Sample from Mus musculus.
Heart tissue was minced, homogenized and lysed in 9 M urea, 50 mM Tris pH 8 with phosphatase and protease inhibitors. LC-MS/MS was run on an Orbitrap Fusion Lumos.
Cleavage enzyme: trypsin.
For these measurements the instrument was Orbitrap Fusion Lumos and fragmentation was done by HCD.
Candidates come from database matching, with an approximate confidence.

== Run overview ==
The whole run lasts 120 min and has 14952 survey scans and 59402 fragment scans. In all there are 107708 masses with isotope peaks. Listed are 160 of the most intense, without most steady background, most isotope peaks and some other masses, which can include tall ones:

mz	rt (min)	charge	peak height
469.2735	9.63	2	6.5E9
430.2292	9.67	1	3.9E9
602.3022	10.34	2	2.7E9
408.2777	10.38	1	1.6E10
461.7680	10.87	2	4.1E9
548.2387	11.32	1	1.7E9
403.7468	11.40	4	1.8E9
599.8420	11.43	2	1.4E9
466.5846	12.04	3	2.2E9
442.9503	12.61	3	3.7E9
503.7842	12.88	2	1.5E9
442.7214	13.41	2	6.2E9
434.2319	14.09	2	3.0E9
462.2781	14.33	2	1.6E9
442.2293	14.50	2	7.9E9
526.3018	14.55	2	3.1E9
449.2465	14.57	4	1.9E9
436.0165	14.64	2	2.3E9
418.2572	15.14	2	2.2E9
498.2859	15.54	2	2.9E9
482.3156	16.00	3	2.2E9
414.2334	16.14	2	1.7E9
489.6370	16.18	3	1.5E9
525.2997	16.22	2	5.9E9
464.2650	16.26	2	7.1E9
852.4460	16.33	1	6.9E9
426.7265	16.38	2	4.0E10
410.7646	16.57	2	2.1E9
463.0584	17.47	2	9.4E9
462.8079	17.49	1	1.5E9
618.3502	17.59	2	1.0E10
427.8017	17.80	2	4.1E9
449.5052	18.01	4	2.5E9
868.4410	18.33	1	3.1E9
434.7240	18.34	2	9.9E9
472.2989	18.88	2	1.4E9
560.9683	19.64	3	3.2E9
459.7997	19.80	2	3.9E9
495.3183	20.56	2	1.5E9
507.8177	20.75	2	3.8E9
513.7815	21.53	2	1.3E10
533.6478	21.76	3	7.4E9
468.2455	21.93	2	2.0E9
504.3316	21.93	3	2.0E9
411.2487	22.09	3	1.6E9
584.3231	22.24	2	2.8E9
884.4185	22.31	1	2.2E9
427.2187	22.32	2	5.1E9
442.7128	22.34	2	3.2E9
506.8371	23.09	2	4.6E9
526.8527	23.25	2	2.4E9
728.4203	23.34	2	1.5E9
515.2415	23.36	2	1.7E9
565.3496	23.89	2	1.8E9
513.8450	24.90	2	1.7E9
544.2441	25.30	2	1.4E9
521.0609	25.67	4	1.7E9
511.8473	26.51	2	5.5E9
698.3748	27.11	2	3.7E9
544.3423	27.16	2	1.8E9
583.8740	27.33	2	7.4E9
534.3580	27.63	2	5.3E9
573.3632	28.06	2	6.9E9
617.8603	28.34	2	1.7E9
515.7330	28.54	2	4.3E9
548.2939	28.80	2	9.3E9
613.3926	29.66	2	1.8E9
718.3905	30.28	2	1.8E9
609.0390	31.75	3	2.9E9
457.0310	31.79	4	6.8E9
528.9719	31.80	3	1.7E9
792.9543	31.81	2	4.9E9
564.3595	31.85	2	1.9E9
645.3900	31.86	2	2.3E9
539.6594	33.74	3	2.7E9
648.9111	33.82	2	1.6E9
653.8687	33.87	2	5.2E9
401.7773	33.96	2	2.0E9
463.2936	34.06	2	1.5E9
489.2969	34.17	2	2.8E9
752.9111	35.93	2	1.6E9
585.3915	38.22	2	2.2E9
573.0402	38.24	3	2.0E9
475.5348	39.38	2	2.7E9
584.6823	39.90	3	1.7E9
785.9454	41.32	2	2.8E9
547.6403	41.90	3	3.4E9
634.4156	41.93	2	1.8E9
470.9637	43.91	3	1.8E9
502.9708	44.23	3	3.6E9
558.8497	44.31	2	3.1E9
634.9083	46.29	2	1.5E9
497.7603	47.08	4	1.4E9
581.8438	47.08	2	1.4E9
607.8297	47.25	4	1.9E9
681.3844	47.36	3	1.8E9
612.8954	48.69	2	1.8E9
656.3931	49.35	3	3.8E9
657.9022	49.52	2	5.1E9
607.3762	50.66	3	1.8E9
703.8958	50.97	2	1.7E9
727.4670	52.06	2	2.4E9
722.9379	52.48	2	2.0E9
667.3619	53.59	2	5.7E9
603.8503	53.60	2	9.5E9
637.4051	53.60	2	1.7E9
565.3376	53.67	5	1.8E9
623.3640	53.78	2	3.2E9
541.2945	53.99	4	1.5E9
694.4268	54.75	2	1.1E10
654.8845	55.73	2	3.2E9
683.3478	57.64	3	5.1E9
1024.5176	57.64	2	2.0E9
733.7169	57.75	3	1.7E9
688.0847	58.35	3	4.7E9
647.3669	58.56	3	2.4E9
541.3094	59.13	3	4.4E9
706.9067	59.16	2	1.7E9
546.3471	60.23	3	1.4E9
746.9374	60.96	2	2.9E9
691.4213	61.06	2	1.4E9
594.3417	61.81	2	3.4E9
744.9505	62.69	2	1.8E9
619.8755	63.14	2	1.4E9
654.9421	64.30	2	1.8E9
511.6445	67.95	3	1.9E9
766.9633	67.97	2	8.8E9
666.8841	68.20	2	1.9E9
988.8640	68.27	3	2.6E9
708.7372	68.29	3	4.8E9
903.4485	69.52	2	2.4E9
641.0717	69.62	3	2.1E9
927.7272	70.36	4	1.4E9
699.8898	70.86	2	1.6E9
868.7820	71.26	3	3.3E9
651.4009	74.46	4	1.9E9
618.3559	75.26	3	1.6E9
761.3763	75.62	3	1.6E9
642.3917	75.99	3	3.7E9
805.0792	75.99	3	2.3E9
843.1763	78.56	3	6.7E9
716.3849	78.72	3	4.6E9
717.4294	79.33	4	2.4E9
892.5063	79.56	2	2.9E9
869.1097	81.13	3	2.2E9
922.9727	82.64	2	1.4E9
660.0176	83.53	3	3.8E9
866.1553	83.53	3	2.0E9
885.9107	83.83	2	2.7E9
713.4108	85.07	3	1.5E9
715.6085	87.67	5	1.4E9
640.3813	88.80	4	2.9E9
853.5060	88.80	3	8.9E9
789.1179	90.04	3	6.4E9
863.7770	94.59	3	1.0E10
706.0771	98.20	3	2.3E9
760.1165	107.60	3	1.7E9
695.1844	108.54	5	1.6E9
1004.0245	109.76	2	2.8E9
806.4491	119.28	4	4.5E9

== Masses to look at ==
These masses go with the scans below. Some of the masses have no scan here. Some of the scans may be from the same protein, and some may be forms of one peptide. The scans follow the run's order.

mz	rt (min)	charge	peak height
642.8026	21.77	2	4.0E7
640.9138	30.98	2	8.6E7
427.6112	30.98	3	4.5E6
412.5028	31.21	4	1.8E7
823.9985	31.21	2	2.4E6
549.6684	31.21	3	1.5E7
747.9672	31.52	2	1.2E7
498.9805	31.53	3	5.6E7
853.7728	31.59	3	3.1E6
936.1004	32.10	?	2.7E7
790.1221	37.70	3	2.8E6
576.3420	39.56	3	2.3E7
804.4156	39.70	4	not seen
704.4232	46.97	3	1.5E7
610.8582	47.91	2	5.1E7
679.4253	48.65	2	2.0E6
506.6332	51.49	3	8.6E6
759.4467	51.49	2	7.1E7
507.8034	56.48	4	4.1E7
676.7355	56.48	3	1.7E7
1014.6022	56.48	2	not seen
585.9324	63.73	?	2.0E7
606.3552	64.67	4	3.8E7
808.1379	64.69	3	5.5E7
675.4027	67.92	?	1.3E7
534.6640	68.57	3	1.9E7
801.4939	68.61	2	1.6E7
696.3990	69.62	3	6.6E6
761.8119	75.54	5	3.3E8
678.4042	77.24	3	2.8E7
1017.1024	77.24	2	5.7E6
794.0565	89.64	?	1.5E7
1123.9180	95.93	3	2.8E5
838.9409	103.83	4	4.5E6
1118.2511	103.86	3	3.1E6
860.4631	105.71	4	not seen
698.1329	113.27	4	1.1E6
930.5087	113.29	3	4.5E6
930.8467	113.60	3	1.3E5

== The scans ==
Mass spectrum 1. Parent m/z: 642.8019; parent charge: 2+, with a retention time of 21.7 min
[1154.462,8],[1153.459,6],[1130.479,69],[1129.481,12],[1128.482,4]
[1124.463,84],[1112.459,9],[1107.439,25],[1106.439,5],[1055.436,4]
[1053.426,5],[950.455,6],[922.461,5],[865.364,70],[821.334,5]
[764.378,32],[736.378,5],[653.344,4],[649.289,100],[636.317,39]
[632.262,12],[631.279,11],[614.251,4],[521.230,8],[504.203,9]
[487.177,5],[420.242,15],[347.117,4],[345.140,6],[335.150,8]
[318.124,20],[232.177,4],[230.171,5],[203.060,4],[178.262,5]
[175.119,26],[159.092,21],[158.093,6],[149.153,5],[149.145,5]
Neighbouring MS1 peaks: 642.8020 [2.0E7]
Peak assignments: 175.119 (y1 +R), 335.150 (y2 +C[+57.0215]), 521.230 (y3 +W), 649.289 (y4 +Q), 865.364 (y6 +TD), 420.242 (b1 +[+304.2071]-D), 636.317 (b3 +TD), 764.378 (b4 +Q), 950.455 (b5 +W), 158.093 (y1-17), 318.124 (y2-17), 504.203 (y3-17), 631.279 (y4-18), 632.262 (y4-17), 736.378 (a4), 922.461 (a5), 345.140 (internal-TDQ), 347.117 (internal-WC[+57.0215]), 159.092 (immonium W)
Possible sequences:
  [+304.2071]-DTDQWC[+57.0215]R: near certain
From: Titin (Ttn, A2ASS6)

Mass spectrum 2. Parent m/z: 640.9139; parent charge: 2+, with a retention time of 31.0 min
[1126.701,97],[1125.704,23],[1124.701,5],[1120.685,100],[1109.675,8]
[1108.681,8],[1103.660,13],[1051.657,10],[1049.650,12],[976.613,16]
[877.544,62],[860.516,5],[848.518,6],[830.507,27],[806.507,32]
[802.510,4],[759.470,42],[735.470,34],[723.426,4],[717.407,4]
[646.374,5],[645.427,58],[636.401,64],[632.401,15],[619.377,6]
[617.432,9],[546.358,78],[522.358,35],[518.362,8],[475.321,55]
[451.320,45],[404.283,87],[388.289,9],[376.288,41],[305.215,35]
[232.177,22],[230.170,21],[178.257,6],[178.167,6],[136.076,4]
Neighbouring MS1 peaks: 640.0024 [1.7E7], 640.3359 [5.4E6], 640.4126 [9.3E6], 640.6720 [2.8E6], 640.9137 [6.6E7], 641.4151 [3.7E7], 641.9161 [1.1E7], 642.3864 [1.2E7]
Peak assignments: 451.320 (y1 +K[+304.2071]), 522.358 (y2 +A), 636.401 (y3 +N), 735.470 (y4 +V), 806.507 (y5 +A), 877.544 (y6 +A), 404.283 (b1 +[+304.2071]-V), 475.321 (b2 +A), 546.358 (b3 +A), 645.427 (b4 +V), 759.470 (b5 +N), 830.507 (b6 +A), 619.377 (y3-17), 860.516 (y6-17), 376.288 (a1), 518.362 (a3), 617.432 (a4), 802.510 (a6), 632.401 (p-17^2), 305.215 (whole tag)
Possible sequences:
  [+304.2071]-VAAVNAK[+304.2071]: near certain
From: Titin (Ttn, A2ASS6)

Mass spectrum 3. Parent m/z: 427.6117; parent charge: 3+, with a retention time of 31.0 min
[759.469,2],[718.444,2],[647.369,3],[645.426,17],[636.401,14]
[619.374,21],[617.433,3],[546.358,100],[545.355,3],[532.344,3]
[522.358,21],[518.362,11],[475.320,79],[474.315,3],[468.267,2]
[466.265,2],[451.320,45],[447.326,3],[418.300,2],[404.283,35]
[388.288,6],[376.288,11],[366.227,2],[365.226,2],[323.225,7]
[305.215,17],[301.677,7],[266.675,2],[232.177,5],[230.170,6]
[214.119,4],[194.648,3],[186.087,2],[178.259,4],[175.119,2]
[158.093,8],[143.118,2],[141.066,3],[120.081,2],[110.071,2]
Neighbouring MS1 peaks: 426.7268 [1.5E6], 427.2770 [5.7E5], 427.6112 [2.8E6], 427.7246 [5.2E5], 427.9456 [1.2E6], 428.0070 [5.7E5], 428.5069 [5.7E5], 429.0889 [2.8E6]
The same neutral mass as scan 2, in a different charge state and at about the same time. Shared peaks include scan 2's b1, b2, b3, b4, b5, y1, y2 and y3.
Peak assignments: 451.320 (y1 +K[+304.2071]), 522.358 (y2 +A), 636.401 (y3 +N), 404.283 (b1 +[+304.2071]-V), 475.320 (b2 +A), 546.358 (b3 +A), 645.426 (b4 +V), 759.469 (b5 +N), 619.374 (y3-17), 718.444 (y4-17), 376.288 (a1), 447.326 (a2), 518.362 (a3), 617.433 (a4), 158.093 (internal-NA-28), 186.087 (internal-NA), 214.119 (internal-VN), 305.215 (whole tag)
Possible sequences:
  [+304.2071]-VAAVNAK[+304.2071]: near certain
From: Titin (Ttn, A2ASS6)

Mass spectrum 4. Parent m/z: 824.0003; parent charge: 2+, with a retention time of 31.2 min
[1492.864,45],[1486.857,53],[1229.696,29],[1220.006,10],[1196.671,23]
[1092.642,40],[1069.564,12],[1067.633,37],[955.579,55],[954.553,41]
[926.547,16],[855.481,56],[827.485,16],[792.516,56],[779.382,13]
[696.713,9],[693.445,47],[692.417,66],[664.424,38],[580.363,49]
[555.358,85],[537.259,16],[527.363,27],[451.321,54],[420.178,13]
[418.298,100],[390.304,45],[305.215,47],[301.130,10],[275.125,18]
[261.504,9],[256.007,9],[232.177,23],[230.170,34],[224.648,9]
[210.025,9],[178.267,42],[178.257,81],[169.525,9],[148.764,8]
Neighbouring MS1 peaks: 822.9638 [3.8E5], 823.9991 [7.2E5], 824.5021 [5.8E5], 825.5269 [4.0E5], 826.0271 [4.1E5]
Peak assignments: 451.321 (y1 +K[+304.2071]), 580.363 (y2 +E), 693.445 (y3 +I), 792.516 (y4 +V), 955.579 (y5 +Y), 1092.642 (y6 +H), 1229.696 (y7 +H), 418.298 (b1 +[+304.2071]-I), 555.358 (b2 +H), 692.417 (b3 +H), 855.481 (b4 +Y), 954.553 (b5 +V), 1067.633 (b6 +I), 1196.671 (b7 +E), 390.304 (a1), 527.363 (a2), 664.424 (a3), 827.485 (a4), 275.125 (internal-HH), 301.130 (internal-HY), 537.259 (internal-HHYV), 305.215 (whole tag)
Possible sequences:
  [+304.2071]-IHHYVIEK[+304.2071]: near certain
From: Titin (Ttn, A2ASS6)

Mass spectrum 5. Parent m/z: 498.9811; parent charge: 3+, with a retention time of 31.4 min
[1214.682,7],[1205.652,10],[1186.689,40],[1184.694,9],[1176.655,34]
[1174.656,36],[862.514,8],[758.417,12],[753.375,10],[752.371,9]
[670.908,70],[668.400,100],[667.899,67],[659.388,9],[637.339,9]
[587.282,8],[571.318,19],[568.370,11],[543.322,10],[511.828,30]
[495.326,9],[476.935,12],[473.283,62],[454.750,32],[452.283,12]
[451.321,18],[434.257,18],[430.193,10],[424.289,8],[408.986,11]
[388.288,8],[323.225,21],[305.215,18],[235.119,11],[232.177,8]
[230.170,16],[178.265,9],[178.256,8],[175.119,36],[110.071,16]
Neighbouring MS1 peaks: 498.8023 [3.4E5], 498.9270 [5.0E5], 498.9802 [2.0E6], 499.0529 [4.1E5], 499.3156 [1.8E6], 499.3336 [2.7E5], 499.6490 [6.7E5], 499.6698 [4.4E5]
Peak assignments: 175.119 (y1 +R), 473.283 (y4 +LAN), 758.417 (y7 +GID), 511.828 (b4^2), 568.370 (b5^2 +L), 305.215 (whole tag)
Possible sequences:
  [+304.2071]-K[+304.2071]GIDLANR: near certain
From: Titin (Ttn, A2ASS6)

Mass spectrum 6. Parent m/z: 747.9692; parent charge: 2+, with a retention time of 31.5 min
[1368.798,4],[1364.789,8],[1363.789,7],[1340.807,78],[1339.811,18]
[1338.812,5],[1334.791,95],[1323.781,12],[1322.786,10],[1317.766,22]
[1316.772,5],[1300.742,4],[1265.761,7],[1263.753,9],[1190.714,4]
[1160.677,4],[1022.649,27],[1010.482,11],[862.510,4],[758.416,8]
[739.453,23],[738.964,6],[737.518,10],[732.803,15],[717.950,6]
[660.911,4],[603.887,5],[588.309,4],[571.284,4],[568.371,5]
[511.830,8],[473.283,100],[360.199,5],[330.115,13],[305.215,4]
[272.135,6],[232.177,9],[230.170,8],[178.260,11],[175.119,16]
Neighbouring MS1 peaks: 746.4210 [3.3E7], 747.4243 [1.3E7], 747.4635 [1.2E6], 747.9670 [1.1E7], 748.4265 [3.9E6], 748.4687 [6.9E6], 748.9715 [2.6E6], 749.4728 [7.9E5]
The same neutral mass as scan 5, in a different charge state and at about the same time. Shared peaks include scan 5's b4^2, b5^2, y1, y4 and y7.
Peak assignments: 175.119 (y1 +R), 360.199 (y3 +AN), 473.283 (y4 +L), 588.309 (y5 +D), 758.416 (y7 +GI), 737.518 (b1 +[+304.2071]-K[+304.2071]), 1022.649 (b4 +GID), 511.830 (b4^2), 568.371 (b5^2 +L), 603.887 (b6^2 +A), 660.911 (b7^2 +N), 272.135 (y2-17), 571.284 (y5-17), 738.964 (p-18^2), 739.453 (p-17^2), 305.215 (whole tag)
Possible sequences:
  [+304.2071]-K[+304.2071]GIDLANR: near certain
From: Titin (Ttn, A2ASS6)

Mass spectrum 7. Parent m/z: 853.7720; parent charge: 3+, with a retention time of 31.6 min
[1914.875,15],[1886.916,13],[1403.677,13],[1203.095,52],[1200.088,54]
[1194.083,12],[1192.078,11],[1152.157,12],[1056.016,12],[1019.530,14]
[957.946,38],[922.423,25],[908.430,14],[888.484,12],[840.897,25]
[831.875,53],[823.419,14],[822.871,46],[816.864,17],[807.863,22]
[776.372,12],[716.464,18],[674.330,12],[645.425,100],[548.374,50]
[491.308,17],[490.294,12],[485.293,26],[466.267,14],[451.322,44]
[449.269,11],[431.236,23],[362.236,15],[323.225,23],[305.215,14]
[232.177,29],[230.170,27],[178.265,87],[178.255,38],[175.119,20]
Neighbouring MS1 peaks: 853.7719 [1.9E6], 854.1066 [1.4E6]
Peak assignments: 451.322 (y1 +K[+304.2071]), 548.374 (y2 +P), 645.425 (y3 +P), 716.464 (y4 +A), 1056.016 (y16^2), 362.236 (b1 +[+304.2071]-G), 449.269 (b2 +S), 823.419 (b6), 1019.530 (b8 +PV), 776.372 (b12^2), 840.897 (b13^2 +E), 922.423 (b14^2 +Y), 1914.875 (b15 +A), 957.946 (b15^2), 305.215 (whole tag)
Possible sequences:
  [+304.2071]-GSESTGPVTC[+57.0215]RDEYAPPK[+304.2071]: near certain
From: Titin (Ttn, A2ASS6)

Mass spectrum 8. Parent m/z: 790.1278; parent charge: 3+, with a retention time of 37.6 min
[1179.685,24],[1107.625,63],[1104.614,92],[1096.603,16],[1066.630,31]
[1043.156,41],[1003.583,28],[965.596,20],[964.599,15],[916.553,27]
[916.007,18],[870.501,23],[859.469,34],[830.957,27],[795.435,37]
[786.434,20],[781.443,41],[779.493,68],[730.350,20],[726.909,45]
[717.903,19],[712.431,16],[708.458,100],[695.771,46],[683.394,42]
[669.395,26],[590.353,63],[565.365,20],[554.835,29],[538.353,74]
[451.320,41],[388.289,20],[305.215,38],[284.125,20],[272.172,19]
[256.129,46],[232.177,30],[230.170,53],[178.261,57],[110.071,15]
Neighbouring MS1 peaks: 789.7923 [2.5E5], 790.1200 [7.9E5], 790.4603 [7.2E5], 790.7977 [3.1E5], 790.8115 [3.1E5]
Peak assignments: 451.320 (y1 +K[+304.2071]), 538.353 (y2 +S), 708.458 (y4 +GI), 779.493 (y5 +A), 916.553 (y6 +H), 1003.583 (y7 +S), 554.835 (b5^2), 590.353 (b6^2 +A), 683.394 (b7^2 +W), 726.909 (b8^2 +S), 795.435 (b9^2 +H), 830.957 (b10^2 +A), 859.469 (b11^2 +G), 916.007 (b12^2 +I), 717.903 (b8-18^2), 786.434 (b9-18^2), 110.071 (immonium H), 305.215 (whole tag)
Possible sequences:
  [+304.2071]-GK[+304.2071]GEQAWSHAGISK[+304.2071]: near certain
From: Titin (Ttn, A2ASS6)

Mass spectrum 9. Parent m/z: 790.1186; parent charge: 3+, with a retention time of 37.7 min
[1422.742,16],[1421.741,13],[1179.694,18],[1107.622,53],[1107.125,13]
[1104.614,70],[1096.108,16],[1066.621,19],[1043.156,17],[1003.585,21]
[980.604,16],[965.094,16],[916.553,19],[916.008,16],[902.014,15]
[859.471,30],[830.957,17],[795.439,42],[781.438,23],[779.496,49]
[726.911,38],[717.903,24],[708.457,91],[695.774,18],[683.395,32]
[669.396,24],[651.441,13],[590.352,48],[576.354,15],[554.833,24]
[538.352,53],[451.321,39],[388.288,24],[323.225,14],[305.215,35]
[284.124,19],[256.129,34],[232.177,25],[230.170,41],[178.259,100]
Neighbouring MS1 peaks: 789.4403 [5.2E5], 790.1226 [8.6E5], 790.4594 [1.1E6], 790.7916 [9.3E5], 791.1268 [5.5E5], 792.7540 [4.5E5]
Same precursor as scan 8 and at about the same time. Shared peaks include scan 8's b11^2, b12^2, y1, y2, y4, y5, y6 and y7.
Peak assignments: 451.321 (y1 +K[+304.2071]), 538.352 (y2 +S), 651.441 (y3 +I), 708.457 (y4 +G), 779.496 (y5 +A), 916.553 (y6 +H), 1003.585 (y7 +S), 980.604 (b4), 554.833 (b5^2 +Q), 1179.694 (b6 +A), 590.352 (b6^2), 683.395 (b7^2 +W), 726.911 (b8^2 +S), 795.439 (b9^2 +H), 830.957 (b10^2 +A), 859.471 (b11^2 +G), 916.008 (b12^2 +I), 717.903 (b8-18^2), 305.215 (whole tag)
Possible sequences:
  [+304.2071]-GK[+304.2071]GEQAWSHAGISK[+304.2071]: very likely
From: Titin (Ttn, A2ASS6)

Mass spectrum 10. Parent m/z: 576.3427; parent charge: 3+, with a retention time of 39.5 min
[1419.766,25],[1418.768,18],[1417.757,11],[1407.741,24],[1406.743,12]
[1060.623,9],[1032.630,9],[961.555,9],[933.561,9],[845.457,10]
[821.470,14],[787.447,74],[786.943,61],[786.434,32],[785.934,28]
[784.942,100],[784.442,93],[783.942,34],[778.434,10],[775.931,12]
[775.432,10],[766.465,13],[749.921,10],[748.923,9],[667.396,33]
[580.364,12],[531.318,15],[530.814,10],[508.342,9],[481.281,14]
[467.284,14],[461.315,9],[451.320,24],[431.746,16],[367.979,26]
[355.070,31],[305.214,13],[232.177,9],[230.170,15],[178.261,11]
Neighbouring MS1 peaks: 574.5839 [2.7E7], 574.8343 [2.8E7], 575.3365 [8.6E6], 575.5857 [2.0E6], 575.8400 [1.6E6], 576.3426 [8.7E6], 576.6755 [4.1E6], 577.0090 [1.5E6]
Peak assignments: 451.320 (y1 +K[+304.2071]), 580.364 (y2 +E), 667.396 (y3 +S), 766.465 (y4 +V), 461.315 (b1 +[+304.2071]-R), 431.746 (b4^2 +SWQ), 961.555 (b5 +V), 481.281 (b5^2), 1060.623 (b6 +V), 530.814 (b6^2), 531.318 (b2-17), 845.457 (b4-17), 933.561 (a5), 1032.630 (a6), 305.214 (whole tag)
Possible sequences:
  [+304.2071]-RSWQVVSEK[+304.2071]: near certain
From: Titin (Ttn, A2ASS6)

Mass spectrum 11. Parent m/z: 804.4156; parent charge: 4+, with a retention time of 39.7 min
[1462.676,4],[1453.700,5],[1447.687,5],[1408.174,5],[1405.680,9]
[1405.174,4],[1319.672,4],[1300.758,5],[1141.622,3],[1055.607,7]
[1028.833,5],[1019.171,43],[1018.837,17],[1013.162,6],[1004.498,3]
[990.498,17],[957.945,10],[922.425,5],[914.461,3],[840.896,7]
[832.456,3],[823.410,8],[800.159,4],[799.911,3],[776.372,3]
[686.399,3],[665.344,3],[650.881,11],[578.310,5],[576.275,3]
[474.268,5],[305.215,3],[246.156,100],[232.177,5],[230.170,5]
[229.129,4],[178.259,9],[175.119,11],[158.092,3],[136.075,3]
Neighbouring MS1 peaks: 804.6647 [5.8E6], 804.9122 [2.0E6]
Relative to scan 7, this peptide measures about 655.34 Da heavier. Shared peaks include scan 7's b6, b12^2, b13^2, b14^2 and b15^2. Shifted by that mass: scan 7's y3 to 1300.758 (y9 here).
Peak assignments: 175.119 (y1 +R), 246.156 (y2 +A), 474.268 (y4 +LD), 1300.758 (y9), 650.881 (y9^2), 686.399 (y10^2 +A), 832.456 (y12^2 +EY), 578.310 (b3 +[+304.2071]-GSE), 665.344 (b4 +S), 823.410 (b6 +TG), 776.372 (b12^2), 840.896 (b13^2 +E), 922.425 (b14^2 +Y), 957.945 (b15^2 +A), 914.461 (b20^3), 990.498 (b22^3 +LD), 158.092 (y1-17), 229.129 (y2-17), 799.911 (p-18^4), 800.159 (p-17^4), 136.075 (immonium Y), 305.215 (whole tag)
Possible sequences:
  [+304.2071]-GSESTGPVTC[+57.0215]RDEYAPPK[+304.2071]AELDAR: very likely
From: Titin (Ttn, A2ASS6)

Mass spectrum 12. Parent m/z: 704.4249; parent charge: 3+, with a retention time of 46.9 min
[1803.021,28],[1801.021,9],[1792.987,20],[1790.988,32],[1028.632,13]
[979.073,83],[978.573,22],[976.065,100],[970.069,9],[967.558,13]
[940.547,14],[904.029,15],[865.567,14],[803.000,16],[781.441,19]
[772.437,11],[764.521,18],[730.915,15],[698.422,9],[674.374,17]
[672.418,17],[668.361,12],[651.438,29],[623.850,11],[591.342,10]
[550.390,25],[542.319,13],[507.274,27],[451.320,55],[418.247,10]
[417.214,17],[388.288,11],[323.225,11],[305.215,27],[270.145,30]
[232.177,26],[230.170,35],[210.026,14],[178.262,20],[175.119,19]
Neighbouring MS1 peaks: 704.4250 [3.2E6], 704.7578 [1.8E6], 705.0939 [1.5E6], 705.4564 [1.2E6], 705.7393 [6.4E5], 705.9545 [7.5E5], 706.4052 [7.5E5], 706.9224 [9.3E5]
Peak assignments: 451.320 (y1 +K[+304.2071]), 550.390 (y2 +V), 651.438 (y3 +T), 764.521 (y4 +L), 865.567 (y5 +T), 1028.632 (y6 +Y), 803.000 (y9^2 +SGK[+304.2071]), 507.274 (b2 +[+304.2071]-SD), 542.319 (b5^2 +SGK[+304.2071]), 623.850 (b6^2 +Y), 674.374 (b7^2 +T), 730.915 (b8^2 +L), 781.441 (b9^2 +T), 772.437 (b9-18^2), 698.422 (p-18^3), 305.215 (whole tag)
Possible sequences:
  [+304.2071]-SDSGK[+304.2071]YTLTVK[+304.2071]: near certain
From: Titin (Ttn, A2ASS6)

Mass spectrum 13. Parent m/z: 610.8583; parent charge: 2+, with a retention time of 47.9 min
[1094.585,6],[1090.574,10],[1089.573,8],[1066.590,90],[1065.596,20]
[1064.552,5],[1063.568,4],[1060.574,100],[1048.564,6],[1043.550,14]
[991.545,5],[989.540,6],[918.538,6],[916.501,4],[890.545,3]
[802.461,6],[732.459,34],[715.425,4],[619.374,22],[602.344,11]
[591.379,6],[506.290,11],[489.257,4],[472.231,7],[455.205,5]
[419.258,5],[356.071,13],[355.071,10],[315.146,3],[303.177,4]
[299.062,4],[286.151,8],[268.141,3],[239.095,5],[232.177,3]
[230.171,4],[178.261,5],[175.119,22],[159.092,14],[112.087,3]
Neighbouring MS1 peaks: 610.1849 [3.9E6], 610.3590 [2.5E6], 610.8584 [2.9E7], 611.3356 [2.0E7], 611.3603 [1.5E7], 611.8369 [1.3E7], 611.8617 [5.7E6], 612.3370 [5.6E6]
Peak assignments: 175.119 (y1 +R), 303.177 (y2 +Q), 489.257 (y3 +W), 602.344 (y4 +L), 715.425 (y5 +I), 802.461 (y6 +S), 419.258 (b1 +[+304.2071]-N), 506.290 (b2 +S), 619.374 (b3 +I), 732.459 (b4 +L), 918.538 (b5 +W), 286.151 (y2-17), 472.231 (y3-17), 591.379 (a3), 890.545 (a5), 112.087 (immonium R-17), 159.092 (immonium W)
Possible sequences:
  [+304.2071]-NSILWQR: near certain
From: Titin (Ttn, A2ASS6)

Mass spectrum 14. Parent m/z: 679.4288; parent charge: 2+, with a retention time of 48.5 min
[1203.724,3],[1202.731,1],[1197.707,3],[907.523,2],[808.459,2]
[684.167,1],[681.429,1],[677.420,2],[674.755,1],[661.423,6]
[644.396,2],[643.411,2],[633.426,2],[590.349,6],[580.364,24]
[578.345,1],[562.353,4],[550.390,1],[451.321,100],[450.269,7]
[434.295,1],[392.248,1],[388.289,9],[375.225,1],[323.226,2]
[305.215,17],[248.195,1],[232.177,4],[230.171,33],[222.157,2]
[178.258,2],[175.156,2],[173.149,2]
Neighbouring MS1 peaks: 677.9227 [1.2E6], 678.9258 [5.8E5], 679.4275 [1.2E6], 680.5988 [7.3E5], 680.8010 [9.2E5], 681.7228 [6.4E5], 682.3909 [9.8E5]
Peak assignments: 451.321 (y1 +K[+304.2071]), 550.390 (y2 +V), 681.429 (y3 +M), 392.248 (b1 +[+304.2071]-S), 578.345 (b3 +VS), 677.420 (b4 +V), 808.459 (b5 +M), 907.523 (b6 +V), 434.295 (y1-17), 305.215 (whole tag)
Possible sequences:
  [+304.2071]-SVSVMVK[+304.2071]: very likely
From: Titin (Ttn, A2ASS6)

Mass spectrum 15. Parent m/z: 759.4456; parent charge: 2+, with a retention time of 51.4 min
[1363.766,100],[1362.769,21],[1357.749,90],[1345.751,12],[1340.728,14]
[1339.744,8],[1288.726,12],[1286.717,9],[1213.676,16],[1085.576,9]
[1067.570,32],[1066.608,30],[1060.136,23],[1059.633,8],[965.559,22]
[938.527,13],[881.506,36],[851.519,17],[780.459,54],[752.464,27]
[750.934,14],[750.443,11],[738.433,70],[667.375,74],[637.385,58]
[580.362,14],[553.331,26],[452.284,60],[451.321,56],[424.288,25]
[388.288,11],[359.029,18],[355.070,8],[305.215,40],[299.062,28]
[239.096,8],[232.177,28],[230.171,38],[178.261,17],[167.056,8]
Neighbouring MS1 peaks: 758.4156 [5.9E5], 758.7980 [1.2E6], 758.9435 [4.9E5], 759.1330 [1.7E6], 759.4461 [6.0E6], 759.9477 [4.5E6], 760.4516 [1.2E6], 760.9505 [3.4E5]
Peak assignments: 451.321 (y1 +K[+304.2071]), 580.362 (y2 +E), 637.385 (y3 +G), 738.433 (y4 +T), 851.519 (y5 +I), 965.559 (y6 +N), 1066.608 (y7 +T), 452.284 (b1 +[+304.2071]-F), 553.331 (b2 +T), 667.375 (b3 +N), 780.459 (b4 +I), 881.506 (b5 +T), 938.527 (b6 +G), 1067.570 (b7 +E), 424.288 (a1), 752.464 (a4), 750.443 (p-18^2), 750.934 (p-17^2), 305.215 (whole tag)
Possible sequences:
  [+304.2071]-FTNITGEK[+304.2071]: near certain
From: Titin (Ttn, A2ASS6)

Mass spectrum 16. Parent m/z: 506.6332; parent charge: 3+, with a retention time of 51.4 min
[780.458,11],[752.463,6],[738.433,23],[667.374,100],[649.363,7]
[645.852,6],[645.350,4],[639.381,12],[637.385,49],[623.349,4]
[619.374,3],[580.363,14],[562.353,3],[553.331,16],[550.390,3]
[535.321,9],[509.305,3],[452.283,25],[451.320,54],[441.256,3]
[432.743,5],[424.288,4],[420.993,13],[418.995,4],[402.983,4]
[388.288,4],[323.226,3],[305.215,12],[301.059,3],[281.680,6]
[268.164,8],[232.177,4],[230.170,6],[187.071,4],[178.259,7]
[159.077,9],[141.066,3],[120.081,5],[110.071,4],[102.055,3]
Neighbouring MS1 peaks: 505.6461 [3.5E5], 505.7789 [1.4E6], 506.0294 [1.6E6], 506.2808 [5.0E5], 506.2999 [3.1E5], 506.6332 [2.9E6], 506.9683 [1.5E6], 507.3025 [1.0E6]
Same neutral mass as scan 15, in a different charge state and at about the same time. Recurring here: scan 15's b1, b2, b3, b4, y1, y2, y3 and y4.
Peak assignments: 451.320 (y1 +K[+304.2071]), 580.363 (y2 +E), 637.385 (y3 +G), 738.433 (y4 +T), 452.283 (b1 +[+304.2071]-F), 553.331 (b2 +T), 667.374 (b3 +N), 780.458 (b4 +I), 562.353 (y2-18), 281.680 (y2-18^2), 619.374 (y3-18), 535.321 (b2-18), 649.363 (b3-18), 424.288 (a1), 639.381 (a3), 752.463 (a4), 141.066 (internal-TG-18), 159.077 (internal-TG), 187.071 (internal-GE), 102.055 (immonium E), 120.081 (immonium F), 305.215 (whole tag)
Possible sequences:
  [+304.2071]-FTNITGEK[+304.2071]: near certain
From: Titin (Ttn, A2ASS6)

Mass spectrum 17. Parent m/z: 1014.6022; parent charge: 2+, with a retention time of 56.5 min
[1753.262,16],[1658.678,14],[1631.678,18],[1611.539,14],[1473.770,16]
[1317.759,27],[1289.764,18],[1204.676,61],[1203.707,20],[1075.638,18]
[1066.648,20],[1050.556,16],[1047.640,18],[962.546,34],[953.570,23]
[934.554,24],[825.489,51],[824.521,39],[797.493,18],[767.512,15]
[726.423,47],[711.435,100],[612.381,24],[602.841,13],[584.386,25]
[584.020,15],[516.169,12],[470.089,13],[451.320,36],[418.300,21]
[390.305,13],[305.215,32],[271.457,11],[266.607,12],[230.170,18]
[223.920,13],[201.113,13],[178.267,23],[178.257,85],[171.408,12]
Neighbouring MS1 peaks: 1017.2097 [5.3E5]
Peak assignments: 451.320 (y1 +K[+304.2071]), 711.435 (y3 +PY), 824.521 (y4 +L), 953.570 (y5 +E), 1066.648 (y6 +L), 1203.707 (y7 +H), 418.300 (b1 +[+304.2071]-I), 612.381 (b3 +GH), 726.423 (b4 +N), 825.489 (b5 +V), 962.546 (b6 +H), 1075.638 (b7 +L), 1204.676 (b8 +E), 602.841 (b8^2), 1317.759 (b9 +L), 390.305 (a1), 584.386 (a3), 797.493 (a5), 934.554 (a6), 1047.640 (a7), 1289.764 (a9), 305.215 (whole tag)
Possible sequences:
  [+304.2071]-IGHNVHLELPYK[+304.2071]: near certain
From: Titin (Ttn, A2ASS6)

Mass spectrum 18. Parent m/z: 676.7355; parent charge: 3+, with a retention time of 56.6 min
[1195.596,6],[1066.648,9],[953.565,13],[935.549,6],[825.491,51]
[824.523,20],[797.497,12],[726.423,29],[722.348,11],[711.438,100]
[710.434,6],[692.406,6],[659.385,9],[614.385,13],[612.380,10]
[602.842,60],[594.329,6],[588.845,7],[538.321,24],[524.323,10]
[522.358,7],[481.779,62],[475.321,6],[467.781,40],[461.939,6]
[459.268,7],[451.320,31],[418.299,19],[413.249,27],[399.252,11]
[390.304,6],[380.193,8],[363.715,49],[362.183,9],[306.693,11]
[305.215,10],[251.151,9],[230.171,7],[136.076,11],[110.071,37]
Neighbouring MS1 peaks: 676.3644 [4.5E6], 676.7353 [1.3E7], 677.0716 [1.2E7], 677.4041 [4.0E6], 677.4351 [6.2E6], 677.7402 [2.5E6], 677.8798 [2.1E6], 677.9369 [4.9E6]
The same neutral mass as scan 17, in a different charge state and at about the same time. Shared peaks include that scan's b4, b5, b8^2, y1, y3, y4, y5 and y6.
Peak assignments: 451.320 (y1 +K[+304.2071]), 614.385 (y2 +Y), 711.438 (y3 +P), 824.523 (y4 +L), 953.565 (y5 +E), 1066.648 (y6 +L), 418.299 (b1 +[+304.2071]-I), 475.321 (b2 +G), 612.380 (b3 +H), 306.693 (b3^2), 726.423 (b4 +N), 363.715 (b4^2), 825.491 (b5 +V), 413.249 (b5^2), 481.779 (b6^2 +H), 538.321 (b7^2 +L), 602.842 (b8^2 +E), 659.385 (b9^2 +L), 935.549 (y5-18), 594.329 (b8-17^2), 390.304 (a1), 797.497 (a5), 251.151 (internal-HL), 362.183 (internal-HLE-18), 380.193 (internal-HLE), 110.071 (immonium H), 136.076 (immonium Y), 305.215 (whole tag)
Possible sequences:
  [+304.2071]-IGHNVHLELPYK[+304.2071]: near certain
From: Titin (Ttn, A2ASS6)

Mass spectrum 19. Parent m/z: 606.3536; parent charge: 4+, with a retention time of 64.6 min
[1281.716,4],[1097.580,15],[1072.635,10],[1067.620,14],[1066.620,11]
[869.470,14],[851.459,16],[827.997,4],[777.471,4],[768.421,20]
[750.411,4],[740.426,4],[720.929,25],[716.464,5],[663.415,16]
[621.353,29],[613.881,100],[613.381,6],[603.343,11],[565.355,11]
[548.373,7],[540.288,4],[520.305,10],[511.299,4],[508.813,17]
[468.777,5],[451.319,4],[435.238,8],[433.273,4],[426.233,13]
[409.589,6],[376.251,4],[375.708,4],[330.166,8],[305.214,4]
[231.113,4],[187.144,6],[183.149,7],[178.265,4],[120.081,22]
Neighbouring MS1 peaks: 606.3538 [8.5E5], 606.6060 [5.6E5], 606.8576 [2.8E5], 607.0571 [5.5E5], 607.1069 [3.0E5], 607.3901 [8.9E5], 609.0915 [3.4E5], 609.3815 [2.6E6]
Peak assignments: 451.319 (y1 +K[+304.2071]), 548.373 (y2 +P), 716.464 (y4 +PA), 508.813 (y7^2 +SGR), 565.355 (y8^2 +I), 613.881 (y9^2 +P), 409.589 (y9^3), 663.415 (y10^2 +V), 720.929 (y11^2 +D), 777.471 (y12^2 +I), 827.997 (y13^2 +T), 376.251 (b1 +[+304.2071]-A), 433.273 (b2 +G), 520.305 (b3 +S), 621.353 (b4 +T), 768.421 (b5 +F), 869.470 (b6 +T), 1097.580 (b8 +ID), 603.343 (b4-18), 750.411 (b5-18), 851.459 (b6-18), 740.426 (a5), 330.166 (internal-TID), 511.299 (internal-PISGR), 120.081 (immonium F), 305.214 (whole tag)
Possible sequences:
  [+304.2071]-AGSTFTIDVPISGRPAPK[+304.2071]: near certain
From: Titin (Ttn, A2ASS6)

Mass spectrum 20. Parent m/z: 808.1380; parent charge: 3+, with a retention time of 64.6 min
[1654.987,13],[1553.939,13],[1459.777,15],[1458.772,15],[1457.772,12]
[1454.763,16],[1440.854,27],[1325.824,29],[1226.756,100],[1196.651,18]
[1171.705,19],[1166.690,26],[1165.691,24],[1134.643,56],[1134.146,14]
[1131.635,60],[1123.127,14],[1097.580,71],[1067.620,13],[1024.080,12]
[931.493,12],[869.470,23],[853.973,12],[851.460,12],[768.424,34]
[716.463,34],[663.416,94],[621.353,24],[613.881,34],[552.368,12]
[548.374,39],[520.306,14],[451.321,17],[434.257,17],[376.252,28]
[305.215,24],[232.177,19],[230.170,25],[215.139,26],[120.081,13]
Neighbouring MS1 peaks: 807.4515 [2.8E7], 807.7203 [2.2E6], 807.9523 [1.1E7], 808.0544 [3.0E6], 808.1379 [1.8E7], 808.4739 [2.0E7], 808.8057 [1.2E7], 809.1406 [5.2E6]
Same neutral mass as scan 19, in a different charge state and at about the same time. The peaks in common include that scan's b5, b6, b8, y1, y2, y4, y9^2 and y10^2.
Peak assignments: 451.321 (y1 +K[+304.2071]), 548.374 (y2 +P), 716.463 (y4 +PA), 1226.756 (y9), 613.881 (y9^2), 1325.824 (y10 +V), 663.416 (y10^2), 1440.854 (y11 +D), 1553.939 (y12 +I), 1654.987 (y13 +T), 1024.080 (y17^2), 376.252 (b1 +[+304.2071]-A), 520.306 (b3 +GS), 621.353 (b4 +T), 768.424 (b5 +F), 869.470 (b6 +T), 1097.580 (b8 +ID), 1196.651 (b9 +V), 853.973 (b14^2), 851.460 (b6-18), 215.139 (internal-TI), 120.081 (immonium F), 305.215 (whole tag)
Possible sequences:
  [+304.2071]-AGSTFTIDVPISGRPAPK[+304.2071]: near certain
From: Titin (Ttn, A2ASS6)

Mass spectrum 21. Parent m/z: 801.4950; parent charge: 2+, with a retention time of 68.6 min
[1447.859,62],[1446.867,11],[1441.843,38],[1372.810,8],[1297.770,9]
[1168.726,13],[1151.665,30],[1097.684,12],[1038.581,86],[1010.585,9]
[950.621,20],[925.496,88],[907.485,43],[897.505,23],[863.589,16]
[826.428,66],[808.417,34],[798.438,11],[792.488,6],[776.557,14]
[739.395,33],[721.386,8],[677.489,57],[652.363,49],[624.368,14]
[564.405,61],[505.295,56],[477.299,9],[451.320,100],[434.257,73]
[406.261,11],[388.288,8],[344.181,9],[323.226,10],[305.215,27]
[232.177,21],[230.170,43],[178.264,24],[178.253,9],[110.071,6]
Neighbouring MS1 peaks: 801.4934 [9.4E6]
Peak assignments: 451.320 (y1 +K[+304.2071]), 564.405 (y2 +I), 677.489 (y3 +I), 776.557 (y4 +V), 863.589 (y5 +S), 950.621 (y6 +S), 1097.684 (y7 +F), 1168.726 (y8 +A), 434.257 (b1 +[+304.2071]-E), 505.295 (b2 +A), 652.363 (b3 +F), 739.395 (b4 +S), 826.428 (b5 +S), 925.496 (b6 +V), 1038.581 (b7 +I), 1151.665 (b8 +I), 721.386 (b4-18), 808.417 (b5-18), 907.485 (b6-18), 406.261 (a1), 477.299 (a2), 624.368 (a3), 798.438 (a5), 897.505 (a6), 1010.585 (a7), 792.488 (p-18^2), 305.215 (whole tag)
Possible sequences:
  [+304.2071]-EAFSSVIIK[+304.2071]: near certain
From: Titin (Ttn, A2ASS6)

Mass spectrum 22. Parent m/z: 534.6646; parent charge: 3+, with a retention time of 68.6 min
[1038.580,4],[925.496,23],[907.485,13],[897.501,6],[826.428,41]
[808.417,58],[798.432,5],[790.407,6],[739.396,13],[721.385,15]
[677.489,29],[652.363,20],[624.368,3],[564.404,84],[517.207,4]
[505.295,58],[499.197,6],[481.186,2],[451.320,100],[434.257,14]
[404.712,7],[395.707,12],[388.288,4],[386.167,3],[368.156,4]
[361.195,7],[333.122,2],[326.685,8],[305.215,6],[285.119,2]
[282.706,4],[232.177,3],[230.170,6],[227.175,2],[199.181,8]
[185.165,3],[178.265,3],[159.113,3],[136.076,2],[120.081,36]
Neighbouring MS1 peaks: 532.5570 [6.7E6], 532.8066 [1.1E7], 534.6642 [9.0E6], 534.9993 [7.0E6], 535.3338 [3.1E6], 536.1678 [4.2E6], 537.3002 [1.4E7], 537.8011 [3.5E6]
Same neutral mass as scan 21, in a different charge state and at about the same time. Recurring here: scan 21's b3, b4, b5, b6, b7, y1, y2 and y3.
Peak assignments: 451.320 (y1 +K[+304.2071]), 564.404 (y2 +I), 282.706 (y2^2), 677.489 (y3 +I), 434.257 (b1 +[+304.2071]-E), 505.295 (b2 +A), 652.363 (b3 +F), 739.396 (b4 +S), 826.428 (b5 +S), 925.496 (b6 +V), 1038.580 (b7 +I), 721.385 (b4-18), 808.417 (b5-18), 907.485 (b6-18), 624.368 (a3), 798.432 (a5), 897.501 (a6), 199.181 (internal-II-28), 227.175 (internal-II), 120.081 (immonium F), 305.215 (whole tag)
Possible sequences:
  [+304.2071]-EAFSSVIIK[+304.2071]: near certain
From: Titin (Ttn, A2ASS6)

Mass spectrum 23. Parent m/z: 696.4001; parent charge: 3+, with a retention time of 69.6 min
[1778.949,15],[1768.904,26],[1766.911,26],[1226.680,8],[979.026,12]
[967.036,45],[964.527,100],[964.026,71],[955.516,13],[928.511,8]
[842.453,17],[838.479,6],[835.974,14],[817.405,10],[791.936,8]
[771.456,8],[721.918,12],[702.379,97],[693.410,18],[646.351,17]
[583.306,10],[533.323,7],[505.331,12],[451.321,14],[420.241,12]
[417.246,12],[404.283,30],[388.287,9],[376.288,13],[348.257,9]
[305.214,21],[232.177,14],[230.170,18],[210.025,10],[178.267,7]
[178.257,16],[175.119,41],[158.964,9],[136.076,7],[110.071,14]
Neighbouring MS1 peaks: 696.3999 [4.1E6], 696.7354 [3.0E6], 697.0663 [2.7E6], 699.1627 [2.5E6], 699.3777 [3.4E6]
Peak assignments: 175.119 (y1 +R), 417.246 (y3 +IE), 702.379 (y6 +GVE), 817.405 (y7 +D), 791.936 (y10^2 +WFK[+304.2071]), 842.453 (y11^2 +T), 404.283 (b1 +[+304.2071]-V), 505.331 (b2 +T), 838.479 (b4 +WF), 693.410 (b6^2 +K[+304.2071]D), 721.918 (b7^2 +G), 771.456 (b8^2 +V), 835.974 (b9^2 +E), 376.288 (a1), 305.214 (whole tag)
Possible sequences:
  [+304.2071]-VTWFK[+304.2071]DGVEIER: near certain
From: Titin (Ttn, A2ASS6)

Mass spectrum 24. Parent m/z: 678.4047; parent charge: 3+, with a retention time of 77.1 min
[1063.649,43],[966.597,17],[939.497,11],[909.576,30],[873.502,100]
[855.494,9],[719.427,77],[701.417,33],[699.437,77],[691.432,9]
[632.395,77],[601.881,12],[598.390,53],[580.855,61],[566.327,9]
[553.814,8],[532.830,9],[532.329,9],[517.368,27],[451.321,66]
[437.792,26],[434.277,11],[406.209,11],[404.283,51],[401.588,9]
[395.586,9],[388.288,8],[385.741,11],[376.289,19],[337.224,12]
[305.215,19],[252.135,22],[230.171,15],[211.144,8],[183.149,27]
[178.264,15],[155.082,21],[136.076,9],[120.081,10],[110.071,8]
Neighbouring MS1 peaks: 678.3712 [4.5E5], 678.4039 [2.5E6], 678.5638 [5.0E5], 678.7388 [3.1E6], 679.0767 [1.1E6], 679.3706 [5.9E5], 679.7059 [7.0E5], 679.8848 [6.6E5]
Peak assignments: 451.321 (y1 +K[+304.2071]), 598.390 (y2 +F), 699.437 (y3 +T), 909.576 (y5 +PI), 966.597 (y6 +G), 1063.649 (y7 +P), 532.329 (y7^2), 580.855 (y8^2 +P), 404.283 (b1 +[+304.2071]-V), 517.368 (b2 +L), 632.395 (b3 +D), 719.427 (b4 +S), 873.502 (b6 +PG), 855.494 (b6-18), 376.289 (a1), 691.432 (a4), 155.082 (internal-PG), 183.149 (internal-PI-28), 211.144 (internal-PI), 252.135 (internal-PGP), 406.209 (internal-PGPPG), 120.081 (immonium F), 305.215 (whole tag), 532.830 (y7^2 isotope)
Possible sequences:
  [+304.2071]-VLDSPGPPGPITFK[+304.2071]: near certain
From: Titin (Ttn, A2ASS6)

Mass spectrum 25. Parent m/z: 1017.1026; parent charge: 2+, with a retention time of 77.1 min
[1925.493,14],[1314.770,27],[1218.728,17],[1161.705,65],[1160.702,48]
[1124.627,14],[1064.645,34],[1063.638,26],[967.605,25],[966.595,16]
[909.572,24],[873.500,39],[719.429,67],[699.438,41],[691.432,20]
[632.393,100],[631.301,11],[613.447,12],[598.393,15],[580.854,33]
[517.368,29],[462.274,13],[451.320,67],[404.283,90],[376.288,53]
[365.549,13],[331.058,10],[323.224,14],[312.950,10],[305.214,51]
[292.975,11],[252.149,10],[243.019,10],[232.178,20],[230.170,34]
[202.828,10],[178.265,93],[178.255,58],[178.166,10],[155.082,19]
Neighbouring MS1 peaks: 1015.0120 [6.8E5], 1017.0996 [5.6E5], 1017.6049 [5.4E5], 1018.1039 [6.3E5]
The same neutral mass as scan 24, at another charge and at about the same time. Shared peaks include scan 24's b6, y1, y2, y3, y5, y6, y7 and y8^2.
Peak assignments: 451.320 (y1 +K[+304.2071]), 598.393 (y2 +F), 699.438 (y3 +T), 909.572 (y5 +PI), 966.595 (y6 +G), 1063.638 (y7 +P), 1160.702 (y8 +P), 580.854 (y8^2), 1314.770 (y10 +PG), 404.283 (b1 +[+304.2071]-V), 517.368 (b2 +L), 632.393 (b3 +D), 719.429 (b4 +S), 873.500 (b6 +PG), 1124.627 (b9 +PPG), 376.288 (a1), 691.432 (a4), 155.082 (internal-PG), 462.274 (internal-PPGPI), 305.214 (whole tag), 1064.645 (y7 isotope), 1161.705 (y8 isotope)
Possible sequences:
  [+304.2071]-VLDSPGPPGPITFK[+304.2071]: near certain
From: Titin (Ttn, A2ASS6)

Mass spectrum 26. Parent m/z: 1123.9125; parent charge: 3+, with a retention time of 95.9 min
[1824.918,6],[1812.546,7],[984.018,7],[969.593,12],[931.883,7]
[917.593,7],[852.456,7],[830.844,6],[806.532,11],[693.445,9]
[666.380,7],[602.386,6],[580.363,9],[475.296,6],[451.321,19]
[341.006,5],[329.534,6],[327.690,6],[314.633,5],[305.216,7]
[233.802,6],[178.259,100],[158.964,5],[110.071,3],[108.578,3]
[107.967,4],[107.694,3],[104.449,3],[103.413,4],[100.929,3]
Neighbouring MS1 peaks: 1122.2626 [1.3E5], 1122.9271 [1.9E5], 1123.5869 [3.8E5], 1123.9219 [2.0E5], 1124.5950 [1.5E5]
Peak assignments: 451.321 (y1 +K[+304.2071]), 580.363 (y2 +E), 693.445 (y3 +I), 806.532 (y4 +I), 969.593 (y5 +Y), 666.380 (b3 +[+304.2071]-M[+15.9949]TL), 852.456 (b4 +W), 602.386 (b3-64), 110.071 (immonium H), 305.216 (whole tag)
Possible sequences:
  [+304.2071]-M[+15.9949]TLWWEAPLN[+0.9840]DGC[+57.0215]APVTHYIIEK[+304.2071]: likely
  [+304.2071]-M[+15.9949]TLWWEAPLNDGC[+57.0215]APVTHYIIEK[+304.2071] with an M+1 precursor: long shot
The 1 Da shift has two readings: isotope or deamidation.
From: Titin (Ttn, A2ASS6)

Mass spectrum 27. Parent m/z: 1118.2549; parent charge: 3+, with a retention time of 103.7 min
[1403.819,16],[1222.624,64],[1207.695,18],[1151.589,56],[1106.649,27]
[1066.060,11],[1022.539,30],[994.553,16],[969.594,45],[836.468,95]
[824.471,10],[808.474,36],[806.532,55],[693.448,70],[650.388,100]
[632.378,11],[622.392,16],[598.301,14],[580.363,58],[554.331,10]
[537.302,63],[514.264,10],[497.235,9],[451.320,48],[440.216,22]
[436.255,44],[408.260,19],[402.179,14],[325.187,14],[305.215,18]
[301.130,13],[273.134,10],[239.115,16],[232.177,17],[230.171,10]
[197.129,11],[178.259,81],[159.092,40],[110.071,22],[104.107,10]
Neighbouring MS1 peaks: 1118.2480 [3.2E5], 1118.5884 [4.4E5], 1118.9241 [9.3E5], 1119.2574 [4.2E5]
Peak assignments: 451.320 (y1 +K[+304.2071]), 580.363 (y2 +E), 693.448 (y3 +I), 806.532 (y4 +I), 969.594 (y5 +Y), 1106.649 (y6 +H), 1207.695 (y7 +T), 1403.819 (y9 +PV), 1066.060 (y16^2), 436.255 (b1 +[+304.2071]-M), 537.302 (b2 +T), 650.388 (b3 +L), 836.468 (b4 +W), 1022.539 (b5 +W), 1151.589 (b6 +E), 1222.624 (b7 +A), 632.378 (b3-18), 408.260 (a1), 622.392 (a3), 808.474 (a4), 994.553 (a5), 197.129 (internal-PV), 239.115 (internal-TH), 273.134 (internal-HY-28), 301.130 (internal-HY), 325.187 (internal-PLN), 402.179 (internal-THY), 440.216 (internal-PLND), 497.235 (internal-PLNDG), 598.301 (internal-PVTHY), 110.071 (immonium H), 159.092 (immonium W), 305.215 (whole tag)
Possible sequences:
  [+304.2071]-MTLWWEAPLNDGC[+57.0215]APVTHYIIEK[+304.2071]: near certain
From: Titin (Ttn, A2ASS6)

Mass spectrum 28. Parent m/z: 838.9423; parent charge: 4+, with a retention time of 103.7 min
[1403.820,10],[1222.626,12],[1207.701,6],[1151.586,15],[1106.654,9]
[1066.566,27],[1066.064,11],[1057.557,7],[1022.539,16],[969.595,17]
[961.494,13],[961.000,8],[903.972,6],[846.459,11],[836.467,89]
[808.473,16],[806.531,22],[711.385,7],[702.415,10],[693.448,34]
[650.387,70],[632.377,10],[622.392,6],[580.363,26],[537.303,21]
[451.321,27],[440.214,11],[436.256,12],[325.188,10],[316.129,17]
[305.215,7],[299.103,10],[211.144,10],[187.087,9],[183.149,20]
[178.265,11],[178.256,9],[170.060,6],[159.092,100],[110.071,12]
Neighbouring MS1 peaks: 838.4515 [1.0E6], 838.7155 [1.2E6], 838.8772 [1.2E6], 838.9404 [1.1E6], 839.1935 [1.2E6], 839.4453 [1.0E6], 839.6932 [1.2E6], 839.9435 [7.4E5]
Same neutral mass as scan 27, at another charge and at about the same time. Recurring here: scan 27's y2, y3, y4, y5, y6, y7, y9 and y16^2.
Peak assignments: 451.321 (y1 +K[+304.2071]), 580.363 (y2 +E), 693.448 (y3 +I), 806.531 (y4 +I), 969.595 (y5 +Y), 1106.654 (y6 +H), 1207.701 (y7 +T), 1403.820 (y9 +PV), 702.415 (y9^2), 846.459 (y12^2 +GC[+57.0215]A), 903.972 (y13^2 +D), 961.000 (y14^2 +N), 1066.064 (y16^2 +PL), 436.256 (b1 +[+304.2071]-M), 537.303 (b2 +T), 650.387 (b3 +L), 836.467 (b4 +W), 1022.539 (b5 +W), 1151.586 (b6 +E), 1222.626 (b7 +A), 1057.557 (y16-17^2), 632.377 (b3-18), 622.392 (a3), 808.473 (a4), 183.149 (internal-PL-28), 211.144 (internal-PL), 316.129 (internal-WE), 325.188 (internal-PLN), 440.214 (internal-PLND), 711.385 (internal-PVTHYI), 110.071 (immonium H), 159.092 (immonium W), 305.215 (whole tag), 961.494 (y14^2 isotope), 1066.566 (y16^2 isotope)
Possible sequences:
  [+304.2071]-MTLWWEAPLNDGC[+57.0215]APVTHYIIEK[+304.2071]: near certain
From: Titin (Ttn, A2ASS6)

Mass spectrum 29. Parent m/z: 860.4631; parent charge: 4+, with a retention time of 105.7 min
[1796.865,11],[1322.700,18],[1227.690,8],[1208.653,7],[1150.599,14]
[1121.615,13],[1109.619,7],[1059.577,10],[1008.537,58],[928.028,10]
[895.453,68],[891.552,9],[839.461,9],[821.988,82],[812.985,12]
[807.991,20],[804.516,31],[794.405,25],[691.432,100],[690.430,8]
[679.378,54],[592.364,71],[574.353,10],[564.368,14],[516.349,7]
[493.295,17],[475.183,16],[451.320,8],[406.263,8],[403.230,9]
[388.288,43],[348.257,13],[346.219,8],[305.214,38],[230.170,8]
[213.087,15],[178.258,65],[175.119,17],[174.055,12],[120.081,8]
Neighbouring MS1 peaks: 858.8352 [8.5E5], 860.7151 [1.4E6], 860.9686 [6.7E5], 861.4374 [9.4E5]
Peak assignments: 175.119 (y1 +R), 403.230 (y3 +VE), 679.378 (y5 +YL), 794.405 (y6 +D), 895.453 (y7 +T), 1008.537 (y8 +I), 1121.615 (y9 +I), 1208.653 (y10 +S), 1322.700 (y12 +GG), 1796.865 (y16), 406.263 (b1 +[+304.2071]-T), 493.295 (b2 +S), 592.364 (b3 +V), 691.432 (b4 +V), 804.516 (b5 +L), 891.552 (b6 +S), 1109.619 (b7 +W[+31.9898]), 821.988 (b9^2 +TK[+304.2071]), 928.028 (b11^2 +PD), 574.353 (b3-18), 812.985 (b9-18^2), 1150.599 (b16-18^2), 564.368 (a3), 213.087 (internal-PD), 475.183 (internal-PDFD), 839.461 (internal-SW[+31.9898]TK[+304.2071]), 120.081 (immonium F), 305.214 (whole tag)
Possible sequences:
  [+304.2071]-TSVVLSW[+31.9898]TK[+304.2071]PDFDGGSIITDYLVER: very likely
From: Titin (Ttn, A2ASS6)

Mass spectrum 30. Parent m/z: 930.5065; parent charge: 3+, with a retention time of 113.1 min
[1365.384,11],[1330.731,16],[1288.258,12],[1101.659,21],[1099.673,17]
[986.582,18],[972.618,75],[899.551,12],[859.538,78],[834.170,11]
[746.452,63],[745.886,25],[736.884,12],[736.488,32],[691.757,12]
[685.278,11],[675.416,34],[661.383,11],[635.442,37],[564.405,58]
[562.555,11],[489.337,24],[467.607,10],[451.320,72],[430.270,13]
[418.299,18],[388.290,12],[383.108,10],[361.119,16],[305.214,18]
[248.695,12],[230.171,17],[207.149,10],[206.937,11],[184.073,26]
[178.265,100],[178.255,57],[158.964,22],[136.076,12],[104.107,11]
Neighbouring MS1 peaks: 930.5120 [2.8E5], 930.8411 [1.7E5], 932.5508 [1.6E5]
Peak assignments: 451.320 (y1 +K[+304.2071]), 564.405 (y2 +I), 635.442 (y3 +A), 736.488 (y4 +T), 899.551 (y5 +Y), 986.582 (y6 +S), 1099.673 (y7 +L), 418.299 (b1 +[+304.2071]-L), 489.337 (b2 +A), 675.416 (b3 +W), 746.452 (b4 +A), 859.538 (b5 +L), 972.618 (b6 +I), 1101.659 (b7 +E), 1330.731 (b9 +DN), 361.119 (internal-C[+57.0215]EA), 136.076 (immonium Y), 305.214 (whole tag)
Possible sequences:
  [+304.2071]-LAWALIEDNC[+57.0215]EALSYTAIK[+304.2071]: near certain
From: Titin (Ttn, A2ASS6)

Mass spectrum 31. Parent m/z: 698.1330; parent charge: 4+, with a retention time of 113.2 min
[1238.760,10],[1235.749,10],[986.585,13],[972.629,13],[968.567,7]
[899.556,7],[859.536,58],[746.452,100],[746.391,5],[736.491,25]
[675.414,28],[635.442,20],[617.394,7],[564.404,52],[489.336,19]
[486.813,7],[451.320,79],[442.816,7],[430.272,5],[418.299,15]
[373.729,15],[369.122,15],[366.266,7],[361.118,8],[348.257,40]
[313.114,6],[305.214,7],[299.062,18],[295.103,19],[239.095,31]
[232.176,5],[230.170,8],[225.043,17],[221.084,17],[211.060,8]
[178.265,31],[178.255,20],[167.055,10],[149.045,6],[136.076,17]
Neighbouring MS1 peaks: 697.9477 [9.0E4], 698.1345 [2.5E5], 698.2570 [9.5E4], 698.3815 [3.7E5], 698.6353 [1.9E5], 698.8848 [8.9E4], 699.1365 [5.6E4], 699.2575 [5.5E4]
The same neutral mass as scan 30, at another charge and at about the same time. The peaks in common include that scan's b5, b6, y1, y2, y3, y4, y5 and y6.
Peak assignments: 451.320 (y1 +K[+304.2071]), 564.404 (y2 +I), 635.442 (y3 +A), 736.491 (y4 +T), 899.556 (y5 +Y), 986.585 (y6 +S), 418.299 (b1 +[+304.2071]-L), 489.336 (b2 +A), 675.414 (b3 +W), 746.452 (b4 +A), 859.536 (b5 +L), 972.629 (b6 +I), 968.567 (y6-18), 361.118 (internal-C[+57.0215]EA), 136.076 (immonium Y), 305.214 (whole tag)
Possible sequences:
  [+304.2071]-LAWALIEDNC[+57.0215]EALSYTAIK[+304.2071]: near certain
From: Titin (Ttn, A2ASS6)

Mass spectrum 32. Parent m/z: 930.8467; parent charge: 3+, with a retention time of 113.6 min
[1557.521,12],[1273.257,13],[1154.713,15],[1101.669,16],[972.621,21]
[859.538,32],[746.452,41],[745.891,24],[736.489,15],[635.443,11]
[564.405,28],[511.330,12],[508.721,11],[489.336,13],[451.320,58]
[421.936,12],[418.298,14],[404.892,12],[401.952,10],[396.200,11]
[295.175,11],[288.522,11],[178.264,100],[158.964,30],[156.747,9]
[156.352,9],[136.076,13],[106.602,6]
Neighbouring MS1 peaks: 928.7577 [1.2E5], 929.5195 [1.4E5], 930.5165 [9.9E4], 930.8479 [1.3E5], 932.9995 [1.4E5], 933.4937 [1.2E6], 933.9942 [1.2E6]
Peak assignments: 451.320 (y1 +K[+304.2071]), 564.405 (y2 +I), 635.443 (y3 +A), 736.489 (y4 +T), 418.298 (b1 +[+304.2071]-L), 489.336 (b2 +A), 746.452 (b4 +WA), 859.538 (b5 +L), 972.621 (b6 +I), 1101.669 (b7 +E), 136.076 (immonium Y)
Possible sequences:
  [+304.2071]-LAWALIEDNC[+57.0215]EALSYTAIK[+304.2071] with an M+1 precursor: near certain
From: Titin (Ttn, A2ASS6)

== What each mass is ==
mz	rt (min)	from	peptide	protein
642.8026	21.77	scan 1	[+304.2071]-DTDQWC[+57.0215]R	Ttn
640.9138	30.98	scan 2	[+304.2071]-VAAVNAK[+304.2071]	Ttn
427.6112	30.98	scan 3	[+304.2071]-VAAVNAK[+304.2071]	Ttn
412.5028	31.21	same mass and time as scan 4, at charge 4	[+304.2071]-IHHYVIEK[+304.2071]	Ttn
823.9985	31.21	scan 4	[+304.2071]-IHHYVIEK[+304.2071]	Ttn
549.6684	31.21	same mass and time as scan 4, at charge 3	[+304.2071]-IHHYVIEK[+304.2071]	Ttn
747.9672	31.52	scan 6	[+304.2071]-K[+304.2071]GIDLANR	Ttn
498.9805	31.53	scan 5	[+304.2071]-K[+304.2071]GIDLANR	Ttn
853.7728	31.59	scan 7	[+304.2071]-GSESTGPVTC[+57.0215]RDEYAPPK[+304.2071]	Ttn
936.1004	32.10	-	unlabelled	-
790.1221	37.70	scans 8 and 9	[+304.2071]-GK[+304.2071]GEQAWSHAGISK[+304.2071]	Ttn
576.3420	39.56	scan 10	[+304.2071]-RSWQVVSEK[+304.2071]	Ttn
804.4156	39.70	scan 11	[+304.2071]-GSESTGPVTC[+57.0215]RDEYAPPK[+304.2071]AELDAR	Ttn
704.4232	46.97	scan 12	[+304.2071]-SDSGK[+304.2071]YTLTVK[+304.2071]	Ttn
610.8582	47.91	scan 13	[+304.2071]-NSILWQR	Ttn
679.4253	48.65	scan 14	[+304.2071]-SVSVMVK[+304.2071]	Ttn
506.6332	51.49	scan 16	[+304.2071]-FTNITGEK[+304.2071]	Ttn
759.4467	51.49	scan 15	[+304.2071]-FTNITGEK[+304.2071]	Ttn
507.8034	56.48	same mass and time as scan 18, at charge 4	[+304.2071]-IGHNVHLELPYK[+304.2071]	Ttn
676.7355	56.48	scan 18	[+304.2071]-IGHNVHLELPYK[+304.2071]	Ttn
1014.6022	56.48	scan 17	[+304.2071]-IGHNVHLELPYK[+304.2071]	Ttn
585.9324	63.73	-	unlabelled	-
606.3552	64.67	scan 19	[+304.2071]-AGSTFTIDVPISGRPAPK[+304.2071]	Ttn
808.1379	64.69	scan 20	[+304.2071]-AGSTFTIDVPISGRPAPK[+304.2071]	Ttn
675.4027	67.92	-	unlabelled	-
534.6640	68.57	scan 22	[+304.2071]-EAFSSVIIK[+304.2071]	Ttn
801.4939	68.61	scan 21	[+304.2071]-EAFSSVIIK[+304.2071]	Ttn
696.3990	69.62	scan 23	[+304.2071]-VTWFK[+304.2071]DGVEIER	Ttn
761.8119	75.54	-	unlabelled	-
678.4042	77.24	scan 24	[+304.2071]-VLDSPGPPGPITFK[+304.2071]	Ttn
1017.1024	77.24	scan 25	[+304.2071]-VLDSPGPPGPITFK[+304.2071]	Ttn
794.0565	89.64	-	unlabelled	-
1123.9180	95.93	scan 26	[+304.2071]-M[+15.9949]TLWWEAPLN[+0.9840]DGC[+57.0215]APVTHYIIEK[+304.2071] (uncertain)	Ttn
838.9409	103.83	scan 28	[+304.2071]-MTLWWEAPLNDGC[+57.0215]APVTHYIIEK[+304.2071]	Ttn
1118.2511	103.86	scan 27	[+304.2071]-MTLWWEAPLNDGC[+57.0215]APVTHYIIEK[+304.2071]	Ttn
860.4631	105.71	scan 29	[+304.2071]-TSVVLSW[+31.9898]TK[+304.2071]PDFDGGSIITDYLVER	Ttn
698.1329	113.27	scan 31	[+304.2071]-LAWALIEDNC[+57.0215]EALSYTAIK[+304.2071]	Ttn
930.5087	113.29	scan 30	[+304.2071]-LAWALIEDNC[+57.0215]EALSYTAIK[+304.2071]	Ttn
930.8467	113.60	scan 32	[+304.2071]-LAWALIEDNC[+57.0215]EALSYTAIK[+304.2071] with an M+1 precursor	Ttn

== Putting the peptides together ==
- Scans 1, 2, 3, 4, 5, 6, 7, 8, 9, 10, 11, 12, 13, 14, 15, 16, 17, 18, 19, 20, 21, 22, 23, 24, 25, 26, 27, 28, 29, 30, 31 and 32: 20 peptides of Titin (Ttn, A2ASS6). These scans cover residues 29266-29290, 29292-29305, 29366-29377, 29588-29594, 29779-29790, 29850-29880, 29886-29904, 30234-30247, 30269-30276, 30282-30290, 30420-30428, 30450-30467, 30817-30840, 30902-30912, 30919-30925, 31173-31179, 31206-31212 and 31272-31279 of its 35213 residues.